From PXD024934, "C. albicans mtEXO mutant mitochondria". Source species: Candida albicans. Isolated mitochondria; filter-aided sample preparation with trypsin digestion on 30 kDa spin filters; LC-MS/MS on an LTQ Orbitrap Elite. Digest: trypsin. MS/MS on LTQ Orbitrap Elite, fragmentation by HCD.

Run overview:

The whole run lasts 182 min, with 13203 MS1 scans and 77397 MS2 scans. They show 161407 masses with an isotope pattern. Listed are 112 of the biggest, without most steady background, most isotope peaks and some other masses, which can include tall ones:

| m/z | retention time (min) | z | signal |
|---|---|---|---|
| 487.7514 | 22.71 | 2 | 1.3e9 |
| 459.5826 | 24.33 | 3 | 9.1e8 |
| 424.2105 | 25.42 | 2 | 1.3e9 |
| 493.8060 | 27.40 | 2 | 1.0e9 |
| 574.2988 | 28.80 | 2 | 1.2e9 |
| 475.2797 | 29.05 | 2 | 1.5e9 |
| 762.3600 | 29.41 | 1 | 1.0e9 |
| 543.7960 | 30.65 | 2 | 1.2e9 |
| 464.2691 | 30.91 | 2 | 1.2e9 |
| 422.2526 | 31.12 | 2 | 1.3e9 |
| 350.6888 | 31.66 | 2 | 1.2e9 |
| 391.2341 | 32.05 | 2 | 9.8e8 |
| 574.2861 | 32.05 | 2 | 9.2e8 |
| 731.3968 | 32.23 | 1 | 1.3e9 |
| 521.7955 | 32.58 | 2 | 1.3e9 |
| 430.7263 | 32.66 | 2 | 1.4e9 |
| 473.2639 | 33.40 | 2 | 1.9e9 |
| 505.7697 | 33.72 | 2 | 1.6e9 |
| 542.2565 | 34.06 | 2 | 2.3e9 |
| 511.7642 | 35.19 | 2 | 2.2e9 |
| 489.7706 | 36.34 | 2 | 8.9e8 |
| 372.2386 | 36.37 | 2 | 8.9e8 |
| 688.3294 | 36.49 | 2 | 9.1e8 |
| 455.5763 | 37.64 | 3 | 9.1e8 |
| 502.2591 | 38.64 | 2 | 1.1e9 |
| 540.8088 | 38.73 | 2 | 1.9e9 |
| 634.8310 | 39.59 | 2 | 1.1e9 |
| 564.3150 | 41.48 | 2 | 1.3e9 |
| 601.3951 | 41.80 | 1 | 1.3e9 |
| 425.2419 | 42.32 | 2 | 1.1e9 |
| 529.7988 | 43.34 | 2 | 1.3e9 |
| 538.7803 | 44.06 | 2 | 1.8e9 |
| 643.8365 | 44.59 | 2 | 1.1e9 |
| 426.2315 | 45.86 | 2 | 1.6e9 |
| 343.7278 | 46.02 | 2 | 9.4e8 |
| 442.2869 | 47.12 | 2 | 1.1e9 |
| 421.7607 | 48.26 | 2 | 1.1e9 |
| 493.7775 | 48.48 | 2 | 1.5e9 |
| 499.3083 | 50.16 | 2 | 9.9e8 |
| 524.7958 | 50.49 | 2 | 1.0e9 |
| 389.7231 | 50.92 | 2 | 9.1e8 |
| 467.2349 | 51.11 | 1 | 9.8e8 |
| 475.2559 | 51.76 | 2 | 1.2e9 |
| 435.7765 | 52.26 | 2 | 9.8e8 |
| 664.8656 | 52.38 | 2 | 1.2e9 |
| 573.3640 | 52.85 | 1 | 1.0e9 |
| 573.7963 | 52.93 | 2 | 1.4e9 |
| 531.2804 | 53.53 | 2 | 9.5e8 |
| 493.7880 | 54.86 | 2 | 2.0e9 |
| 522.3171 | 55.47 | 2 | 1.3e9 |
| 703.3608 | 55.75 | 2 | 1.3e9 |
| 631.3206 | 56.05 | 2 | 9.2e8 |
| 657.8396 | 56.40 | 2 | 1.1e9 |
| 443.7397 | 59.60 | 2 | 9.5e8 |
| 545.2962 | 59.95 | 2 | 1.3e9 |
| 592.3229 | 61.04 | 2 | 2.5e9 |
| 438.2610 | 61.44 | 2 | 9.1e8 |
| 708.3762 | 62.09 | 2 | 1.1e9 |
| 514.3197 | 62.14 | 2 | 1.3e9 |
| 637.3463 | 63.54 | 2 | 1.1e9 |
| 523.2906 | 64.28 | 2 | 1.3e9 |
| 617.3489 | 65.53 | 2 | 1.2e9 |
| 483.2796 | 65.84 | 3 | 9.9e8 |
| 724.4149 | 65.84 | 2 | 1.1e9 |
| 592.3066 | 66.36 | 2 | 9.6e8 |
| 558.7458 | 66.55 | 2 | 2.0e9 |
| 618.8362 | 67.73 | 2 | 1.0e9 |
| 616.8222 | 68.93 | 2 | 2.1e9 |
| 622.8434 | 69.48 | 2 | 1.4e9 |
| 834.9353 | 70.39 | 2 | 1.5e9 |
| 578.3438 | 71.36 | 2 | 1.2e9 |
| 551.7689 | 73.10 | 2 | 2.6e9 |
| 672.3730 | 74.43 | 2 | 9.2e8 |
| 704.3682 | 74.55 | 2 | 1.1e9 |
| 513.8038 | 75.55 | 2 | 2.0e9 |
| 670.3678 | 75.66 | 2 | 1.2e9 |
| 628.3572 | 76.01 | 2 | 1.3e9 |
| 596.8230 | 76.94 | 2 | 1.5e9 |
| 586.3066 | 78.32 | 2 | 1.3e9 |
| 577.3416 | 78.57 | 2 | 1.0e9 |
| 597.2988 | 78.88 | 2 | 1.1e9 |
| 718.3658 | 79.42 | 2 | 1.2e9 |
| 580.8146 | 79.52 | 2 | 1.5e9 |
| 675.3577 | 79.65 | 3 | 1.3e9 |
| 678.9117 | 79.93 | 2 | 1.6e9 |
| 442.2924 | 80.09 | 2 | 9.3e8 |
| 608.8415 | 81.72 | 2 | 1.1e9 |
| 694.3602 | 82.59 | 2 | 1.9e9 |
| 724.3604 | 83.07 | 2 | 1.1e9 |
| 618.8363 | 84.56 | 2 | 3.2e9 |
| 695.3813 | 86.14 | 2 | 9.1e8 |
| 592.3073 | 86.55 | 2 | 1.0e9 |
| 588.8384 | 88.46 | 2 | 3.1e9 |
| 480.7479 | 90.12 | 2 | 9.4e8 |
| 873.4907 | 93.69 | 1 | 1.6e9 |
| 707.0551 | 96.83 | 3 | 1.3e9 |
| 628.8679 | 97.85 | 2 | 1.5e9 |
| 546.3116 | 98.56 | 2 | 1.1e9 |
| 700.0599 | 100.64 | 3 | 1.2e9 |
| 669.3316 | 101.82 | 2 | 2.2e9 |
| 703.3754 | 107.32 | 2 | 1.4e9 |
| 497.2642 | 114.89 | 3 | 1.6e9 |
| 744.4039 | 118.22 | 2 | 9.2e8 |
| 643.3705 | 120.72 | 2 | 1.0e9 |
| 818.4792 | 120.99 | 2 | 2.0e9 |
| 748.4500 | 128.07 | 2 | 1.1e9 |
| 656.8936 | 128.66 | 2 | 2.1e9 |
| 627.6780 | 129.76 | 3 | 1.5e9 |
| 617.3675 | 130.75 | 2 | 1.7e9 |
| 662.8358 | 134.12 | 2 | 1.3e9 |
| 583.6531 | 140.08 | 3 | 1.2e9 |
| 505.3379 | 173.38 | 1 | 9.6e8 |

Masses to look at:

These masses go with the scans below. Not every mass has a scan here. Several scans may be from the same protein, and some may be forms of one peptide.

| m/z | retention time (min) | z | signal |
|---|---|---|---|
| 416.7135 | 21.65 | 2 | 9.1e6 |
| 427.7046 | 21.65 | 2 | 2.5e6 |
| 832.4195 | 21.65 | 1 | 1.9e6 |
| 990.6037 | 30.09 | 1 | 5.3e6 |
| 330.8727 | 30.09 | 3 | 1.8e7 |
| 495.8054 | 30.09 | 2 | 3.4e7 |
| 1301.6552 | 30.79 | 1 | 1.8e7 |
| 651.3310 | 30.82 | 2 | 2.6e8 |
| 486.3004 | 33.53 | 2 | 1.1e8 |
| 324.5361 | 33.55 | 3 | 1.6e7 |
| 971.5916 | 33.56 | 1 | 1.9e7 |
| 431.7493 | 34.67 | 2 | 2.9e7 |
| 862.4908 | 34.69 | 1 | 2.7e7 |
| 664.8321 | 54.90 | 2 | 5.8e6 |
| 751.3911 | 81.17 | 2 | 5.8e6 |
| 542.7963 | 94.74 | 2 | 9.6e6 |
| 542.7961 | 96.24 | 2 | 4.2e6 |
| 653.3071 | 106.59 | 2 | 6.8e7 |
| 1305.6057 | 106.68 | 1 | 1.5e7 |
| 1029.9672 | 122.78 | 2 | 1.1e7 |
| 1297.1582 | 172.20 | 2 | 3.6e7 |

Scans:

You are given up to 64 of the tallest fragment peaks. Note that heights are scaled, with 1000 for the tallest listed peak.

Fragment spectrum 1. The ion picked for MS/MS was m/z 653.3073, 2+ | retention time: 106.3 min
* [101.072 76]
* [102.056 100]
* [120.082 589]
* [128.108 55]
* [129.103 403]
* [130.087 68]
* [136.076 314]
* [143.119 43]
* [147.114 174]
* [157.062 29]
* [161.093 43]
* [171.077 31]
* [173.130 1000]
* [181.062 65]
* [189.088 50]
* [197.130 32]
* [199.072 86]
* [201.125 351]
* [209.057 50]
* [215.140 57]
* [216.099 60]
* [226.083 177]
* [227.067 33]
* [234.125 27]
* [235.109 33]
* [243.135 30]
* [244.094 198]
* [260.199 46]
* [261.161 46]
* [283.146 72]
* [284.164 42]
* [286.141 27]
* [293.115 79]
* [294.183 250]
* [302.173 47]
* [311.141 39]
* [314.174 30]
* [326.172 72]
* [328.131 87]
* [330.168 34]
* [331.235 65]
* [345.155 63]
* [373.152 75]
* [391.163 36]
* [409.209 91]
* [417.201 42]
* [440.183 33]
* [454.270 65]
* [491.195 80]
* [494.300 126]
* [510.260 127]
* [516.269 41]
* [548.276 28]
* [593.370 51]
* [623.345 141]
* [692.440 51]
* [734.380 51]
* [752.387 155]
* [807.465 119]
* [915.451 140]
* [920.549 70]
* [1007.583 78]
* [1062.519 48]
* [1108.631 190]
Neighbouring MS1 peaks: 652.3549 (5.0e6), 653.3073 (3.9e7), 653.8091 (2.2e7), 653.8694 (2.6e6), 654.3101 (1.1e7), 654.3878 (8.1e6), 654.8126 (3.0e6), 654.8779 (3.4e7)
Suggested sequence: ENFYELTDFK (prob. 99%)
Source protein: Multifunctional fusion protein (PUT2, Q5AK46)
Assigned peaks:
immonium F: 120.082
y1-H2O: 129.103
immonium Y: 136.076
y2: 294.183
b2: 244.094
b2-H2O: 226.083
y1: 147.114
y6: 752.387
y5: 623.345
y7: 915.451
y4: 510.260
a1: 102.056
y3: 409.209
int YE: 293.115
b3-H2O: 373.152
int FY-CO: 283.146
y1-NH3: 130.087
a2: 216.099
int LT: 215.140
y6-H2O: 734.380
y8: 1062.519
int FY: 311.141
b3: 391.163
int LTD: 330.168
b2-NH3: 227.067
int FYE: 440.183
int LT-H2O: 197.130
int EL: 243.135

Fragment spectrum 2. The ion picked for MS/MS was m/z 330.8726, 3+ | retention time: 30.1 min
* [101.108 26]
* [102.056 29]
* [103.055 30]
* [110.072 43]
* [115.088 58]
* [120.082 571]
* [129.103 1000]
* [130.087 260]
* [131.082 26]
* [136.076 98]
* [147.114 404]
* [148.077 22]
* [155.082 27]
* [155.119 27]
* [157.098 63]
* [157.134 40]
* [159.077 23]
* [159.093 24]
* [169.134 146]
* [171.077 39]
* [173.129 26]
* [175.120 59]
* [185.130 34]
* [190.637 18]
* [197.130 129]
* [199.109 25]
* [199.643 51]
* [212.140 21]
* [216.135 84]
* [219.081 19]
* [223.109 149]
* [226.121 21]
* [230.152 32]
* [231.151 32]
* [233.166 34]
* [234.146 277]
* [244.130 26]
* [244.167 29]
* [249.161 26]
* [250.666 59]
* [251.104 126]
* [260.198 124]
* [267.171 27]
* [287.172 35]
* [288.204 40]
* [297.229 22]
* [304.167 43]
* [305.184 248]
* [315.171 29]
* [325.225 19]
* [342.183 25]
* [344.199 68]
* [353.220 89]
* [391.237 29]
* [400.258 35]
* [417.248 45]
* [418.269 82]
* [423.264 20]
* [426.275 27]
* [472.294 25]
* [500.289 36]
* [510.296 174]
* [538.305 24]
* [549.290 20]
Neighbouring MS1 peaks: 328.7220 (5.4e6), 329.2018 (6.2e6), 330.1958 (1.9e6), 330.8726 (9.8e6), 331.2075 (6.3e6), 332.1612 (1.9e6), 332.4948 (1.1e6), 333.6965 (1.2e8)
Suggested sequence: TKPVFIASK (prob. 99%)
Source protein: Dithiol glutaredoxin (TTR1, Q5ABB1)
Assigned peaks:
y1-H2O: 129.103
immonium F: 120.082
y1: 147.114
y2: 234.146
y1-NH3: 130.087
y3: 305.184
y2-H2O: 216.135
y4: 418.269
int PVF: 344.199
b5 2+: 287.172
y4-H2O: 400.258
b2: 230.152
b4: 426.275
immonium K: 101.108
int KPVF: 472.294
b2-H2O: 212.140
int KPV: 325.225

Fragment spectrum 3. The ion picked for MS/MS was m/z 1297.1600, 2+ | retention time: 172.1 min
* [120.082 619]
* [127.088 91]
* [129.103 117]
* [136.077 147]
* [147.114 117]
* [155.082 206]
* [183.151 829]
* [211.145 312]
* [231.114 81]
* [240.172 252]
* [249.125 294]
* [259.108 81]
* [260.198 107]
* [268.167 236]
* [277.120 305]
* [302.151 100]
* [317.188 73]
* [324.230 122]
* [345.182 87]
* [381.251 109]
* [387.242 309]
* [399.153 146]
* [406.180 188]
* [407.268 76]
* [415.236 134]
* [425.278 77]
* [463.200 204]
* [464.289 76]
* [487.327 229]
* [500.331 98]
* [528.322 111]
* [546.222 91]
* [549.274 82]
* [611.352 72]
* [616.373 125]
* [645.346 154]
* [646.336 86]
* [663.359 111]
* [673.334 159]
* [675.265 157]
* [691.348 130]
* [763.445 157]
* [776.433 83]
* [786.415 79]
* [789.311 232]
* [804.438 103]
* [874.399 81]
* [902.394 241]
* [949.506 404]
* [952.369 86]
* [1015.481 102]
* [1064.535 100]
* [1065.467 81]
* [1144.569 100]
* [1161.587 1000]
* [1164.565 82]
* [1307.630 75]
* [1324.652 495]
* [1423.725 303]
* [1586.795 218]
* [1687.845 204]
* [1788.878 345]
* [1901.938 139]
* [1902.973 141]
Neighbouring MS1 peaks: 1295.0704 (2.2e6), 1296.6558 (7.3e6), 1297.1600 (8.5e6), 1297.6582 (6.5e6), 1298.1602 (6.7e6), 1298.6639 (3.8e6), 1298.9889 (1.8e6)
Suggested sequence: EFFGPILTTYVYPDGEFENIIK via the M+1 peak (prob. 99%)
Source protein: Multifunctional fusion protein (PUT2, Q5AK46)
Assigned peaks:
y10: 1161.587
int PI-CO: 183.151
immonium F: 120.082
y11: 1324.652
y8: 949.506
y15: 1788.878
int PI: 211.145
b2: 277.120
y12: 1423.725
a2: 249.125
int GPI: 268.167
y4: 487.327
y13: 1586.795
int GP: 155.082
b4-H2O: 463.200
y14: 1687.845
b3-H2O: 406.180
b6-H2O: 673.334
y6: 763.445
int PDGEFE: 675.265
immonium Y: 136.077
int PDGE: 399.153
y16: 1901.938
int FGPI: 415.236
b6: 691.348
y5: 616.373
int PIL: 324.230
y1: 147.114
y1-H2O: 129.103
a6: 663.359
int GPIL: 381.251
y2: 260.198
b7: 804.438
y10-NH3: 1144.569
y9: 1064.535
int FGP: 302.151
int GP-CO: 127.088
int PDGEF: 546.222
b2-H2O: 259.108
b7-H2O: 786.415
int PILT: 425.278
y11-NH3: 1307.630

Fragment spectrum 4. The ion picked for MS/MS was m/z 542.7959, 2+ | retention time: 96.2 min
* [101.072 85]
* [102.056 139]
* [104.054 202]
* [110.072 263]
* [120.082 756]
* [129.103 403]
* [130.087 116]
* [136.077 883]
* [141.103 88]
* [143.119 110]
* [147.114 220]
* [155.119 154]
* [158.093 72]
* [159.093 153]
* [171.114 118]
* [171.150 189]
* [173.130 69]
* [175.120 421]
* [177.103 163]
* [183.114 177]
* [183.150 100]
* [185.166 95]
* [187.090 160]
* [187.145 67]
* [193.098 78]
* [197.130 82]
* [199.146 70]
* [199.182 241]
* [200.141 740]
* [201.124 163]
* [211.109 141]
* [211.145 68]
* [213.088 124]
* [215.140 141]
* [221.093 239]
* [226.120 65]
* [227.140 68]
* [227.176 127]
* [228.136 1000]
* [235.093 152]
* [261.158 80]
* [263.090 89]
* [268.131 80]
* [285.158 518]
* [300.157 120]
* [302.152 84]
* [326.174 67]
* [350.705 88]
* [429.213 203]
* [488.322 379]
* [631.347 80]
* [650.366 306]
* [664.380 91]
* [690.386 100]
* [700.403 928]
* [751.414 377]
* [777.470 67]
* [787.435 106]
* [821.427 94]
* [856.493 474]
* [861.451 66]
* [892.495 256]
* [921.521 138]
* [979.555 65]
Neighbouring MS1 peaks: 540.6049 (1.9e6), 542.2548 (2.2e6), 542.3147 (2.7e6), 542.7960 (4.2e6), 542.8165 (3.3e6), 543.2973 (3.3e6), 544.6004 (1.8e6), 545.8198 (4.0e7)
Suggested sequence: YGLTGSIFAR (prob. 99%)
Source protein: Multifunctional fusion protein (PUT2, Q5AK46)
Assigned peaks:
immonium Y: 136.077
immonium F: 120.082
y1: 175.120
y7: 751.414
y6: 650.366
b2: 221.093
y9: 921.521
b8-H2O: 821.427
a2: 193.098
y1-NH3: 158.093

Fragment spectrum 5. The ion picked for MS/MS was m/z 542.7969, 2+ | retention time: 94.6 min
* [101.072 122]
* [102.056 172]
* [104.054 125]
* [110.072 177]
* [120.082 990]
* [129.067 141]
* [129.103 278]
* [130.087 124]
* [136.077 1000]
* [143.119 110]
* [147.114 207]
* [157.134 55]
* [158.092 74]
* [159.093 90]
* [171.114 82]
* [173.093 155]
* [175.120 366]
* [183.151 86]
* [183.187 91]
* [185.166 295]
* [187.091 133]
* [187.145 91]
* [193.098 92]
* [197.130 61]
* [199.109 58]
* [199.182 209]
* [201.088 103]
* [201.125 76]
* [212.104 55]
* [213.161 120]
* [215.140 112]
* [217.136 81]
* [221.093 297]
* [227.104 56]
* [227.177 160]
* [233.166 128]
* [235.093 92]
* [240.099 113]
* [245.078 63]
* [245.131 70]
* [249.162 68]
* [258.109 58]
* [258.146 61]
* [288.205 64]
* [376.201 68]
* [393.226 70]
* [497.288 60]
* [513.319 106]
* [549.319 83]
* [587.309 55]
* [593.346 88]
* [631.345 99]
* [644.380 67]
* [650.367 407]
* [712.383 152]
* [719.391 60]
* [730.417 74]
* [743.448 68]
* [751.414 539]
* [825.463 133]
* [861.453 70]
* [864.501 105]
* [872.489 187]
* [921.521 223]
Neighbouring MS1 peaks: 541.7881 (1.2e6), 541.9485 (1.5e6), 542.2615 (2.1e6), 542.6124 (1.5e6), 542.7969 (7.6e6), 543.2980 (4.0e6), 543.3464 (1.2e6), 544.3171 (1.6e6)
Same precursor as scan 4, but 2 min earlier. Shared peaks include that scan's b2, y1, y6, y7 and y9.
Suggested sequence: YGLTGSIFAR (prob. 99%)
Source protein: Multifunctional fusion protein (PUT2, Q5AK46)
Assigned peaks:
immonium Y: 136.077
immonium F: 120.082
y7: 751.414
y6: 650.367
y1: 175.120
b2: 221.093
y9: 921.521
int LT: 215.140
int GL-CO: 143.119
y8: 864.501
a2: 193.098
int LT-CO: 187.145
y5: 593.346
int GL: 171.114
int SI: 201.125
y1-NH3: 158.092
y3: 393.226
y3-NH3: 376.201
int LT-H2O: 197.130
int GSI: 258.146

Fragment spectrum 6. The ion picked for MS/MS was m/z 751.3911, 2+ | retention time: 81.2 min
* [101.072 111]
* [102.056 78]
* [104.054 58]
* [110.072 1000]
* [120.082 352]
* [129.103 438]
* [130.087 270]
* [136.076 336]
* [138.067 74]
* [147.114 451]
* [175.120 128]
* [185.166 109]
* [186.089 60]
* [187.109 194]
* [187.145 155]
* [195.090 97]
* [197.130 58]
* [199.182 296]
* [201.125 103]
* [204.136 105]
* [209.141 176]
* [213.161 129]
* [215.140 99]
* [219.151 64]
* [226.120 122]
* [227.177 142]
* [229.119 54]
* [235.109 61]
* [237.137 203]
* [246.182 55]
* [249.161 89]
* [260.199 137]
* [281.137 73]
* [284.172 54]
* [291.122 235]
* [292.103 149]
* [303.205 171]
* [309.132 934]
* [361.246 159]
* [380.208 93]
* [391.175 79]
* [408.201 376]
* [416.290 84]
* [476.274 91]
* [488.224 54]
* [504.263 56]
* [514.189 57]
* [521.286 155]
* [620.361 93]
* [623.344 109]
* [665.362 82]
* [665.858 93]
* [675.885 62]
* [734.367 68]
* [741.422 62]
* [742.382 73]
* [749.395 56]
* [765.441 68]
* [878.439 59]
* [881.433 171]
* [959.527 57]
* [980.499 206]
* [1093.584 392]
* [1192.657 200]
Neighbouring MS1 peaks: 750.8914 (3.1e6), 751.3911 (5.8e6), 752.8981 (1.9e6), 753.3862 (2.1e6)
Suggested sequence: unassigned

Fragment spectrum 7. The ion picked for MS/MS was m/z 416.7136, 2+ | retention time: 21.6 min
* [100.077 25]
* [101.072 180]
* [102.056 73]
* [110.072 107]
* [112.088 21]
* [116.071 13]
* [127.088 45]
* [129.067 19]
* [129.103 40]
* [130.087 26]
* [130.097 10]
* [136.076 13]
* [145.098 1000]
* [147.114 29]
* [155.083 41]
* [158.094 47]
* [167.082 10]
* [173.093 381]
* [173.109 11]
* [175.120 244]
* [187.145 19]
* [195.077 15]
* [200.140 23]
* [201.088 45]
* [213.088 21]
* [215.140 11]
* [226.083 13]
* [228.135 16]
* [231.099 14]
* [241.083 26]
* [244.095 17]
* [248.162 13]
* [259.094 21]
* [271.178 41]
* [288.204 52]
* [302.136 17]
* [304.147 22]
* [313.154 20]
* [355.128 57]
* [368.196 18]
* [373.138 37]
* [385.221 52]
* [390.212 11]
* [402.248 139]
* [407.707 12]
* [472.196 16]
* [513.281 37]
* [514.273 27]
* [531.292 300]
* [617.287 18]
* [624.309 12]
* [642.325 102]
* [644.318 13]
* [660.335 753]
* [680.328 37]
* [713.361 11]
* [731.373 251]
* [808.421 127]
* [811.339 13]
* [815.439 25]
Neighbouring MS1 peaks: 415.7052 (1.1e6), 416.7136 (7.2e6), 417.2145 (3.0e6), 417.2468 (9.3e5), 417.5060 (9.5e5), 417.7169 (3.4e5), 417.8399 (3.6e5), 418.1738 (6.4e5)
Suggested sequence: TAEENLR (prob. 99%)
Source protein: Multifunctional fusion protein (PUT2, Q5AK46)
Assigned peaks:
a2: 145.098
y5: 660.335
b2: 173.093
y4: 531.292
y6: 731.373
y1: 175.120
y3: 402.248
y5-H2O: 642.325
immonium E: 102.056
int EEN-H2O: 355.128
y3-NH3: 385.221
y2: 288.204
y1-NH3: 158.094
int AE: 201.088
y2-NH3: 271.178
b2-H2O: 155.083
int EEN: 373.138
y4-H2O: 513.281
int EE-H2O: 241.083
int NL-CO: 200.140
immonium R-NH3: 112.088
int EE: 259.094
int EN: 244.095
b3: 302.136
int NL: 228.135
int EE-CO: 231.099
int EN-H2O: 226.083
parent-H2O 2+: 407.707
y6-H2O: 713.361

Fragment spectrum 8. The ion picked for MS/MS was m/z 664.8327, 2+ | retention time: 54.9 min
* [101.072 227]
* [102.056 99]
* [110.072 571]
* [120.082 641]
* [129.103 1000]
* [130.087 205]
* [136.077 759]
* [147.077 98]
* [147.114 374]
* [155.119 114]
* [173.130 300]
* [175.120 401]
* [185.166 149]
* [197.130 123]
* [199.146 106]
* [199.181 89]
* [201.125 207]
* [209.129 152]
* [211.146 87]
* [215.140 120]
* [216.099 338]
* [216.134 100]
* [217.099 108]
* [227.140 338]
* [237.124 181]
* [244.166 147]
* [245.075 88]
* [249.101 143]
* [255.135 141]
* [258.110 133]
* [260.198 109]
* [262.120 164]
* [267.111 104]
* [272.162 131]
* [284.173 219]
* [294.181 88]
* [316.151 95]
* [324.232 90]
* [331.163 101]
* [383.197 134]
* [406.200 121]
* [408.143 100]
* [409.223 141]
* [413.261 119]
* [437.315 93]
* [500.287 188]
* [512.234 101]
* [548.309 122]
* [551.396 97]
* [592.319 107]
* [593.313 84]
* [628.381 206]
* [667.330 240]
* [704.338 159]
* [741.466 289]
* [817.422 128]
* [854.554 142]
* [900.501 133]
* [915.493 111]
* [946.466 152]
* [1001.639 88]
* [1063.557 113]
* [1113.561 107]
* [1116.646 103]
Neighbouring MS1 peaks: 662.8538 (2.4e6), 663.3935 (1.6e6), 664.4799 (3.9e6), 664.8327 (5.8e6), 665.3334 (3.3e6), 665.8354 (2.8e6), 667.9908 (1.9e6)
Suggested sequence: FNTSTMVSSQVK (prob. 35%)
Source protein: Dithiol glutaredoxin (TTR1, Q5ABB1), if the peptide is right
Assigned peaks:
y1-H2O: 129.103
immonium F: 120.082
y1: 147.114
immonium Q: 101.072
y1-NH3: 130.087
b2: 262.120
y5: 548.309

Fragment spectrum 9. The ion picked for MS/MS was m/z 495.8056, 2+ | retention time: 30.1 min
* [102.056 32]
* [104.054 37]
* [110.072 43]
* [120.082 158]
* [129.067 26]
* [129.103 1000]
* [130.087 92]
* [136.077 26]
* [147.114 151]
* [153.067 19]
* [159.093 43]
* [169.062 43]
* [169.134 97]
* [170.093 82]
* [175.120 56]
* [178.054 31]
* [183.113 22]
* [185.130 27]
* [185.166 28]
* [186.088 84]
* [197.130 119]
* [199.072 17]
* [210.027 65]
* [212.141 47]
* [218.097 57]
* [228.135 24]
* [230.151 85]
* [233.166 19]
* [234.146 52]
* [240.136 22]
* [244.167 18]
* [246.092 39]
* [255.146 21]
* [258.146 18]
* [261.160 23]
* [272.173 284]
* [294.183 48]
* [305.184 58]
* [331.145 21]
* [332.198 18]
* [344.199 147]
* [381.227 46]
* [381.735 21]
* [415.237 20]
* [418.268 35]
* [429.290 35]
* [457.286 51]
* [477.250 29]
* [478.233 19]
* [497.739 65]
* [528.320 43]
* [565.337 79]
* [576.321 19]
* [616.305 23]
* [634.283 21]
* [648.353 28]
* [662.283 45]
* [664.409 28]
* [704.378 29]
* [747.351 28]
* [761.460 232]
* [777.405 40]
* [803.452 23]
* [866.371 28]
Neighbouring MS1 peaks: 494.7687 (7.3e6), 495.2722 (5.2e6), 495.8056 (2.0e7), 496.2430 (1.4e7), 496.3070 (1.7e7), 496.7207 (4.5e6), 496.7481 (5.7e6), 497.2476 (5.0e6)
Same neutral mass as scan 2, in a different charge state and at about the same time. Recurring here: scan 2's b2, y1, y2, y3 and y4.
Suggested sequence: TKPVFIASK (prob. 99%)
Source protein: Dithiol glutaredoxin (TTR1, Q5ABB1)
Assigned peaks:
y1-H2O: 129.103
y7: 761.460
immonium F: 120.082
y1: 147.114
int PVF: 344.199
y1-NH3: 130.087
b2: 230.151
y5: 565.337
y3: 305.184
y2: 234.146
int PVFI: 457.286
b2-H2O: 212.141
int PVFIA: 528.320
y4: 418.268
y6: 664.409
int FIA: 332.198
Likely also present: GQVQVC[Carbamidomethyl]AVK, 2+, precursor 494.77. Ions: b2 186.088, y4 477.250, y5 576.321, y6 704.378, y7 803.452

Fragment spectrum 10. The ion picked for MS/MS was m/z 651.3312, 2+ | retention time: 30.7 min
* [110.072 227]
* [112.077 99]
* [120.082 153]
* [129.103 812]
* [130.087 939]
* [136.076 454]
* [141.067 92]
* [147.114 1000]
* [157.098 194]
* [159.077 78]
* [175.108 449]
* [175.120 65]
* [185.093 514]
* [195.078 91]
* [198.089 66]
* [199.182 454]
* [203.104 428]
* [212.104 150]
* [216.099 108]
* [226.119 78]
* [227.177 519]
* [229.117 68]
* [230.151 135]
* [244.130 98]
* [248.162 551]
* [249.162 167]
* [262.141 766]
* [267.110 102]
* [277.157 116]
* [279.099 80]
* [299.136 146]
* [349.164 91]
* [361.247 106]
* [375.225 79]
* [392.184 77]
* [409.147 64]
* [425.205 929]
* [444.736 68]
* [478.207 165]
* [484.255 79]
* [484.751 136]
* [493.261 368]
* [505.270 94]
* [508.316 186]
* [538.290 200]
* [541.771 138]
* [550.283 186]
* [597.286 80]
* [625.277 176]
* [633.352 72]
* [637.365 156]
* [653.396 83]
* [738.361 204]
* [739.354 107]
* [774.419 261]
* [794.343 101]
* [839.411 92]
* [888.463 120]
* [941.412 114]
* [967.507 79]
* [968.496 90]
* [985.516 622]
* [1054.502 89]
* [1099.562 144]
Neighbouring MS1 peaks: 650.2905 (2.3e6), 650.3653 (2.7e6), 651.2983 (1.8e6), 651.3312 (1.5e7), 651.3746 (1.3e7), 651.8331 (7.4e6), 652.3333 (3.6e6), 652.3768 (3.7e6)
Suggested sequence: TTNPNHEFLTK (prob. 99%)
Source protein: Multifunctional fusion protein (PUT2, Q5AK46)
Assigned peaks:
y1: 147.114
y1-NH3: 130.087
y1-H2O: 129.103
y8: 985.516
y2: 248.162
b2-H2O: 185.093
a2: 175.108
b2: 203.104
y8 2+: 493.261
y6: 774.419
immonium H: 110.072
int PNHEFL: 738.361
y4: 508.316
y9 2+: 550.283
int PNHEF: 625.277
int PNHE: 478.207
y5: 637.365
immonium F: 120.082
int NP: 212.104
b3-H2O: 299.136
y9: 1099.562
y9-NH3 2+: 541.771
y8-NH3 2+: 484.751
y2-H2O: 230.151
y7: 888.463
b8: 941.412
int TN: 216.099
y3: 361.247
int HE: 267.110
b7: 794.343
int PNH: 349.164
y8-NH3: 968.496
b9: 1054.502
y8-H2O: 967.507
y8-H2O 2+: 484.255
y7 2+: 444.736
int TN-H2O: 198.089

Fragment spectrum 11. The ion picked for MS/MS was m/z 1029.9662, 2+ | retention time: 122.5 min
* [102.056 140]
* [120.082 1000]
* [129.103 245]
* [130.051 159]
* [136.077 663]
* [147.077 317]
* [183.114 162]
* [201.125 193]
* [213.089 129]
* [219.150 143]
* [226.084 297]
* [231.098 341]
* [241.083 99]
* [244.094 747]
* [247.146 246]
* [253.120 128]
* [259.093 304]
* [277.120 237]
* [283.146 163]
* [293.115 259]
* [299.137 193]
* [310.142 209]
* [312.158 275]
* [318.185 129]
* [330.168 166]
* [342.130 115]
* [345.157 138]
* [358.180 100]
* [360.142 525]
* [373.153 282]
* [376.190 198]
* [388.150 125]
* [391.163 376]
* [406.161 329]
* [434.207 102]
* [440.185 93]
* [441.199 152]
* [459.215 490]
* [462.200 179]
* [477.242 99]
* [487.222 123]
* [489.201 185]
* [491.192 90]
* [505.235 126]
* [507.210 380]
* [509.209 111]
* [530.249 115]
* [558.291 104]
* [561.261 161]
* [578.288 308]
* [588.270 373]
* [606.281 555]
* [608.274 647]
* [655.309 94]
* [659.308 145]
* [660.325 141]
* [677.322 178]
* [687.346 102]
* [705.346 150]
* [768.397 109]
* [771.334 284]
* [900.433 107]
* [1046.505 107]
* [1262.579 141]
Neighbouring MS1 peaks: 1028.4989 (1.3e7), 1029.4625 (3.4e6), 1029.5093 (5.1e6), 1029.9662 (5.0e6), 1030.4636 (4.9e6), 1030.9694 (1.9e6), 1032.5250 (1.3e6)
Suggested sequence: ENFYELTDFKYPSNYQ via the M+1 peak (prob. 99%)
Source protein: Multifunctional fusion protein (PUT2, Q5AK46)
Assigned peaks:
immonium F: 120.082
b2: 244.094
immonium Y: 136.077
y5: 608.274
int ELTD: 459.215
b3: 391.163
y1: 147.077
b2-H2O: 226.084
y6: 771.334
b3-H2O: 373.153
int LTD-H2O: 312.158
y2-NH3: 293.115
y2: 310.142
int PSN: 299.137
int YPSN: 462.200
int LTD: 330.168
y1-NH3: 130.051
y10: 1262.579
a1: 102.056
y8: 1046.505
int FYE: 440.185

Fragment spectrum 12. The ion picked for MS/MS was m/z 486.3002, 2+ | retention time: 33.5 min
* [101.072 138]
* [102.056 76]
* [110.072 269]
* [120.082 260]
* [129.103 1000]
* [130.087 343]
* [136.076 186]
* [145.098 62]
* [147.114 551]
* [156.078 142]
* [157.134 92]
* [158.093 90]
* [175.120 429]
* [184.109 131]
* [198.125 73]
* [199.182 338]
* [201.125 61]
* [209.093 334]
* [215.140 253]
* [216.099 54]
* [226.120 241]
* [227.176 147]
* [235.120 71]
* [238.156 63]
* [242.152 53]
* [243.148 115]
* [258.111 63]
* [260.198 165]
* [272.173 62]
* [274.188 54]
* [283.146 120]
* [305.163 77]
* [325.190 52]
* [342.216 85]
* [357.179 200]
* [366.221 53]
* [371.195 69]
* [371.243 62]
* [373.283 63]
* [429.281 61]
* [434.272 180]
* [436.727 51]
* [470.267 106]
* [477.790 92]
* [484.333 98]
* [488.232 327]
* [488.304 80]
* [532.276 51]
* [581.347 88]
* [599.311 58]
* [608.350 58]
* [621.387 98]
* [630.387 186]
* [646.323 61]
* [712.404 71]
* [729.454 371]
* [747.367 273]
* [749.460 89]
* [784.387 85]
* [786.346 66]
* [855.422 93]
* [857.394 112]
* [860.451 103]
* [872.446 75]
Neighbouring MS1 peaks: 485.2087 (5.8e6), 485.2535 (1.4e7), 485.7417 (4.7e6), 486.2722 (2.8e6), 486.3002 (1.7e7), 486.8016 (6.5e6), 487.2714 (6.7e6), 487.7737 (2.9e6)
Suggested sequence: NKVEQLIK (prob. 98%)
Source protein: Dithiol glutaredoxin (TTR1, Q5ABB1)
Assigned peaks:
y1-H2O: 129.103
y1: 147.114
y6: 729.454
y1-NH3: 130.087
b2-NH3: 226.120
int VEQ: 357.179
y5: 630.387
y2: 260.198
immonium Q: 101.072
b2: 243.148
int VEQL: 470.267
parent-NH3 2+: 477.790
b3: 342.216
immonium E: 102.056
b6: 712.404
int EQL: 371.195
y3: 373.283
y7 2+: 429.281
b3-NH3: 325.190

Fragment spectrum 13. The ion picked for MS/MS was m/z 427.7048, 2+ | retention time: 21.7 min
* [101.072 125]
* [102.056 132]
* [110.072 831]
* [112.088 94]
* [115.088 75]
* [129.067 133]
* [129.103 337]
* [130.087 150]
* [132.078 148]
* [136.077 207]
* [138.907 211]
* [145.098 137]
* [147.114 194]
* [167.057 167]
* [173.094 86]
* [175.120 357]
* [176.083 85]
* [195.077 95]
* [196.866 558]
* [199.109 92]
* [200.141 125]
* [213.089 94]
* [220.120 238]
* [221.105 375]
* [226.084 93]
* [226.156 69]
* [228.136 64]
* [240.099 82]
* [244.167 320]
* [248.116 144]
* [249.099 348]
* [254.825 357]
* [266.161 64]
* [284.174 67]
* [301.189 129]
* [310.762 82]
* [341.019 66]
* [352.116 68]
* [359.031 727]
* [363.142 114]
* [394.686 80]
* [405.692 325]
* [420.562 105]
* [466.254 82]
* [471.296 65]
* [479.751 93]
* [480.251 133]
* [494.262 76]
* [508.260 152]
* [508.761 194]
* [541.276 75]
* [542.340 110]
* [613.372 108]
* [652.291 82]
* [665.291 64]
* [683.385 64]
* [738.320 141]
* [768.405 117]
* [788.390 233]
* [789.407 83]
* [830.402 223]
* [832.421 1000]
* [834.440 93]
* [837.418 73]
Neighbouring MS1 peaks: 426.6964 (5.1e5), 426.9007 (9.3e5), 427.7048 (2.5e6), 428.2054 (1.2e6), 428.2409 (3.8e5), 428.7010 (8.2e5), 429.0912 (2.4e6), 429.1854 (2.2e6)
Suggested sequence: unknown

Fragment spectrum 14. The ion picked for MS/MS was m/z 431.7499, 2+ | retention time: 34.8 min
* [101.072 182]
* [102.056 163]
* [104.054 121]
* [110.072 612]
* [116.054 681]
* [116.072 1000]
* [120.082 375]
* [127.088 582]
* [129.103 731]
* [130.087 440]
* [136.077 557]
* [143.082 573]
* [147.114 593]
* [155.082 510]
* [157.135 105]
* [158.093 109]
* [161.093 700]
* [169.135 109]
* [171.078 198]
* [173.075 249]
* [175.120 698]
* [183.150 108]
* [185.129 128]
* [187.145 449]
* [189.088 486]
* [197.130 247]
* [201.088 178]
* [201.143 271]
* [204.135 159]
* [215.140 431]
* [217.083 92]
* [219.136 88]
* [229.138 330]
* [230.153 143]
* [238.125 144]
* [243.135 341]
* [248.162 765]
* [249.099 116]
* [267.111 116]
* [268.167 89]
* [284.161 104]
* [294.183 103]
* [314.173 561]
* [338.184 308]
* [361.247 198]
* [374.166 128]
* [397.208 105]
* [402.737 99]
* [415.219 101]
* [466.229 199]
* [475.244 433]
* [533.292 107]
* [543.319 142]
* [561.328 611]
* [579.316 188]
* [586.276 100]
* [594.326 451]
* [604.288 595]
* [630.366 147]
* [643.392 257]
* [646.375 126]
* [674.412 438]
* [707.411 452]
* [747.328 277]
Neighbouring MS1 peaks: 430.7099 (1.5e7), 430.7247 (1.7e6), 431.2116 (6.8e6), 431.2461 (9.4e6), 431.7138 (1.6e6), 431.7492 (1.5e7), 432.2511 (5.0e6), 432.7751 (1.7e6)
Suggested sequence: STIEAITK (prob. 99%)
Source protein: Dithiol glutaredoxin (TTR1, Q5ABB1)
Assigned peaks:
y2: 248.162
y1-H2O: 129.103
a2: 161.093
y5: 561.328
y1: 147.114
int IEA: 314.173
b2: 189.088
y1-NH3: 130.087
y6: 674.412
y3: 361.247
b2-H2O: 171.078
immonium E: 102.056
y2-H2O: 230.153
y5-H2O: 543.319
b3-H2O: 284.161
int TIEA: 415.219

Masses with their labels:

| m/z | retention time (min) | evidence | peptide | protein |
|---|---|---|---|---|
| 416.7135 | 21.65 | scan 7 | TAEENLR | PUT2 |
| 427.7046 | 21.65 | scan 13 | unknown | - |
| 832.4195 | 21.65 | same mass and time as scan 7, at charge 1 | TAEENLR | PUT2 |
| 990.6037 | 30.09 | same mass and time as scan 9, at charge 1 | TKPVFIASK | TTR1 |
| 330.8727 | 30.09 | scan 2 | TKPVFIASK | TTR1 |
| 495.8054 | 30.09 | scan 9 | TKPVFIASK | TTR1 |
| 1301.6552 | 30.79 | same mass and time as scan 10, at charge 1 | TTNPNHEFLTK | PUT2 |
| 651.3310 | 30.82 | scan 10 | TTNPNHEFLTK | PUT2 |
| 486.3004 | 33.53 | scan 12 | NKVEQLIK | TTR1 |
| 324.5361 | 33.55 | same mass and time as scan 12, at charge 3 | NKVEQLIK | TTR1 |
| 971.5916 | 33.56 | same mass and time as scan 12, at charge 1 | NKVEQLIK | TTR1 |
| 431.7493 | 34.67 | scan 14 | STIEAITK | TTR1 |
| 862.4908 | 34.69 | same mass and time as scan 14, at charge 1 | STIEAITK | TTR1 |
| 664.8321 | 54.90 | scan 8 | FNTSTMVSSQVK (only a guess) | TTR1, if the peptide is right |
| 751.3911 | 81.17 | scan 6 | unknown | - |
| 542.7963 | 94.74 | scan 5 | YGLTGSIFAR | PUT2 |
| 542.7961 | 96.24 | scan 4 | YGLTGSIFAR | PUT2 |
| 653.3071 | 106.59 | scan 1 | ENFYELTDFK | PUT2 |
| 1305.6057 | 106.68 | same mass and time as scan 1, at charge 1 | ENFYELTDFK | PUT2 |
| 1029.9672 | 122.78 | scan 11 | ENFYELTDFKYPSNYQ via the M+1 peak | PUT2 |
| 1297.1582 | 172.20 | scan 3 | EFFGPILTTYVYPDGEFENIIK via the M+1 peak | PUT2 |

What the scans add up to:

- Scans 1, 3, 4, 5, 7, 10 and 11: 6 peptides of Multifunctional fusion protein (PUT2, Q5AK46). These scans cover residues 467-499, 507-516, 523-529 and 580-595 of its 595 residues.
- Scans 2, 9, 12 and 14: 3 peptides of Dithiol glutaredoxin (TTR1, Q5ABB1). These scans cover residues 23-39 and 50-57 of its 119 residues. Scan 8 may belong here too.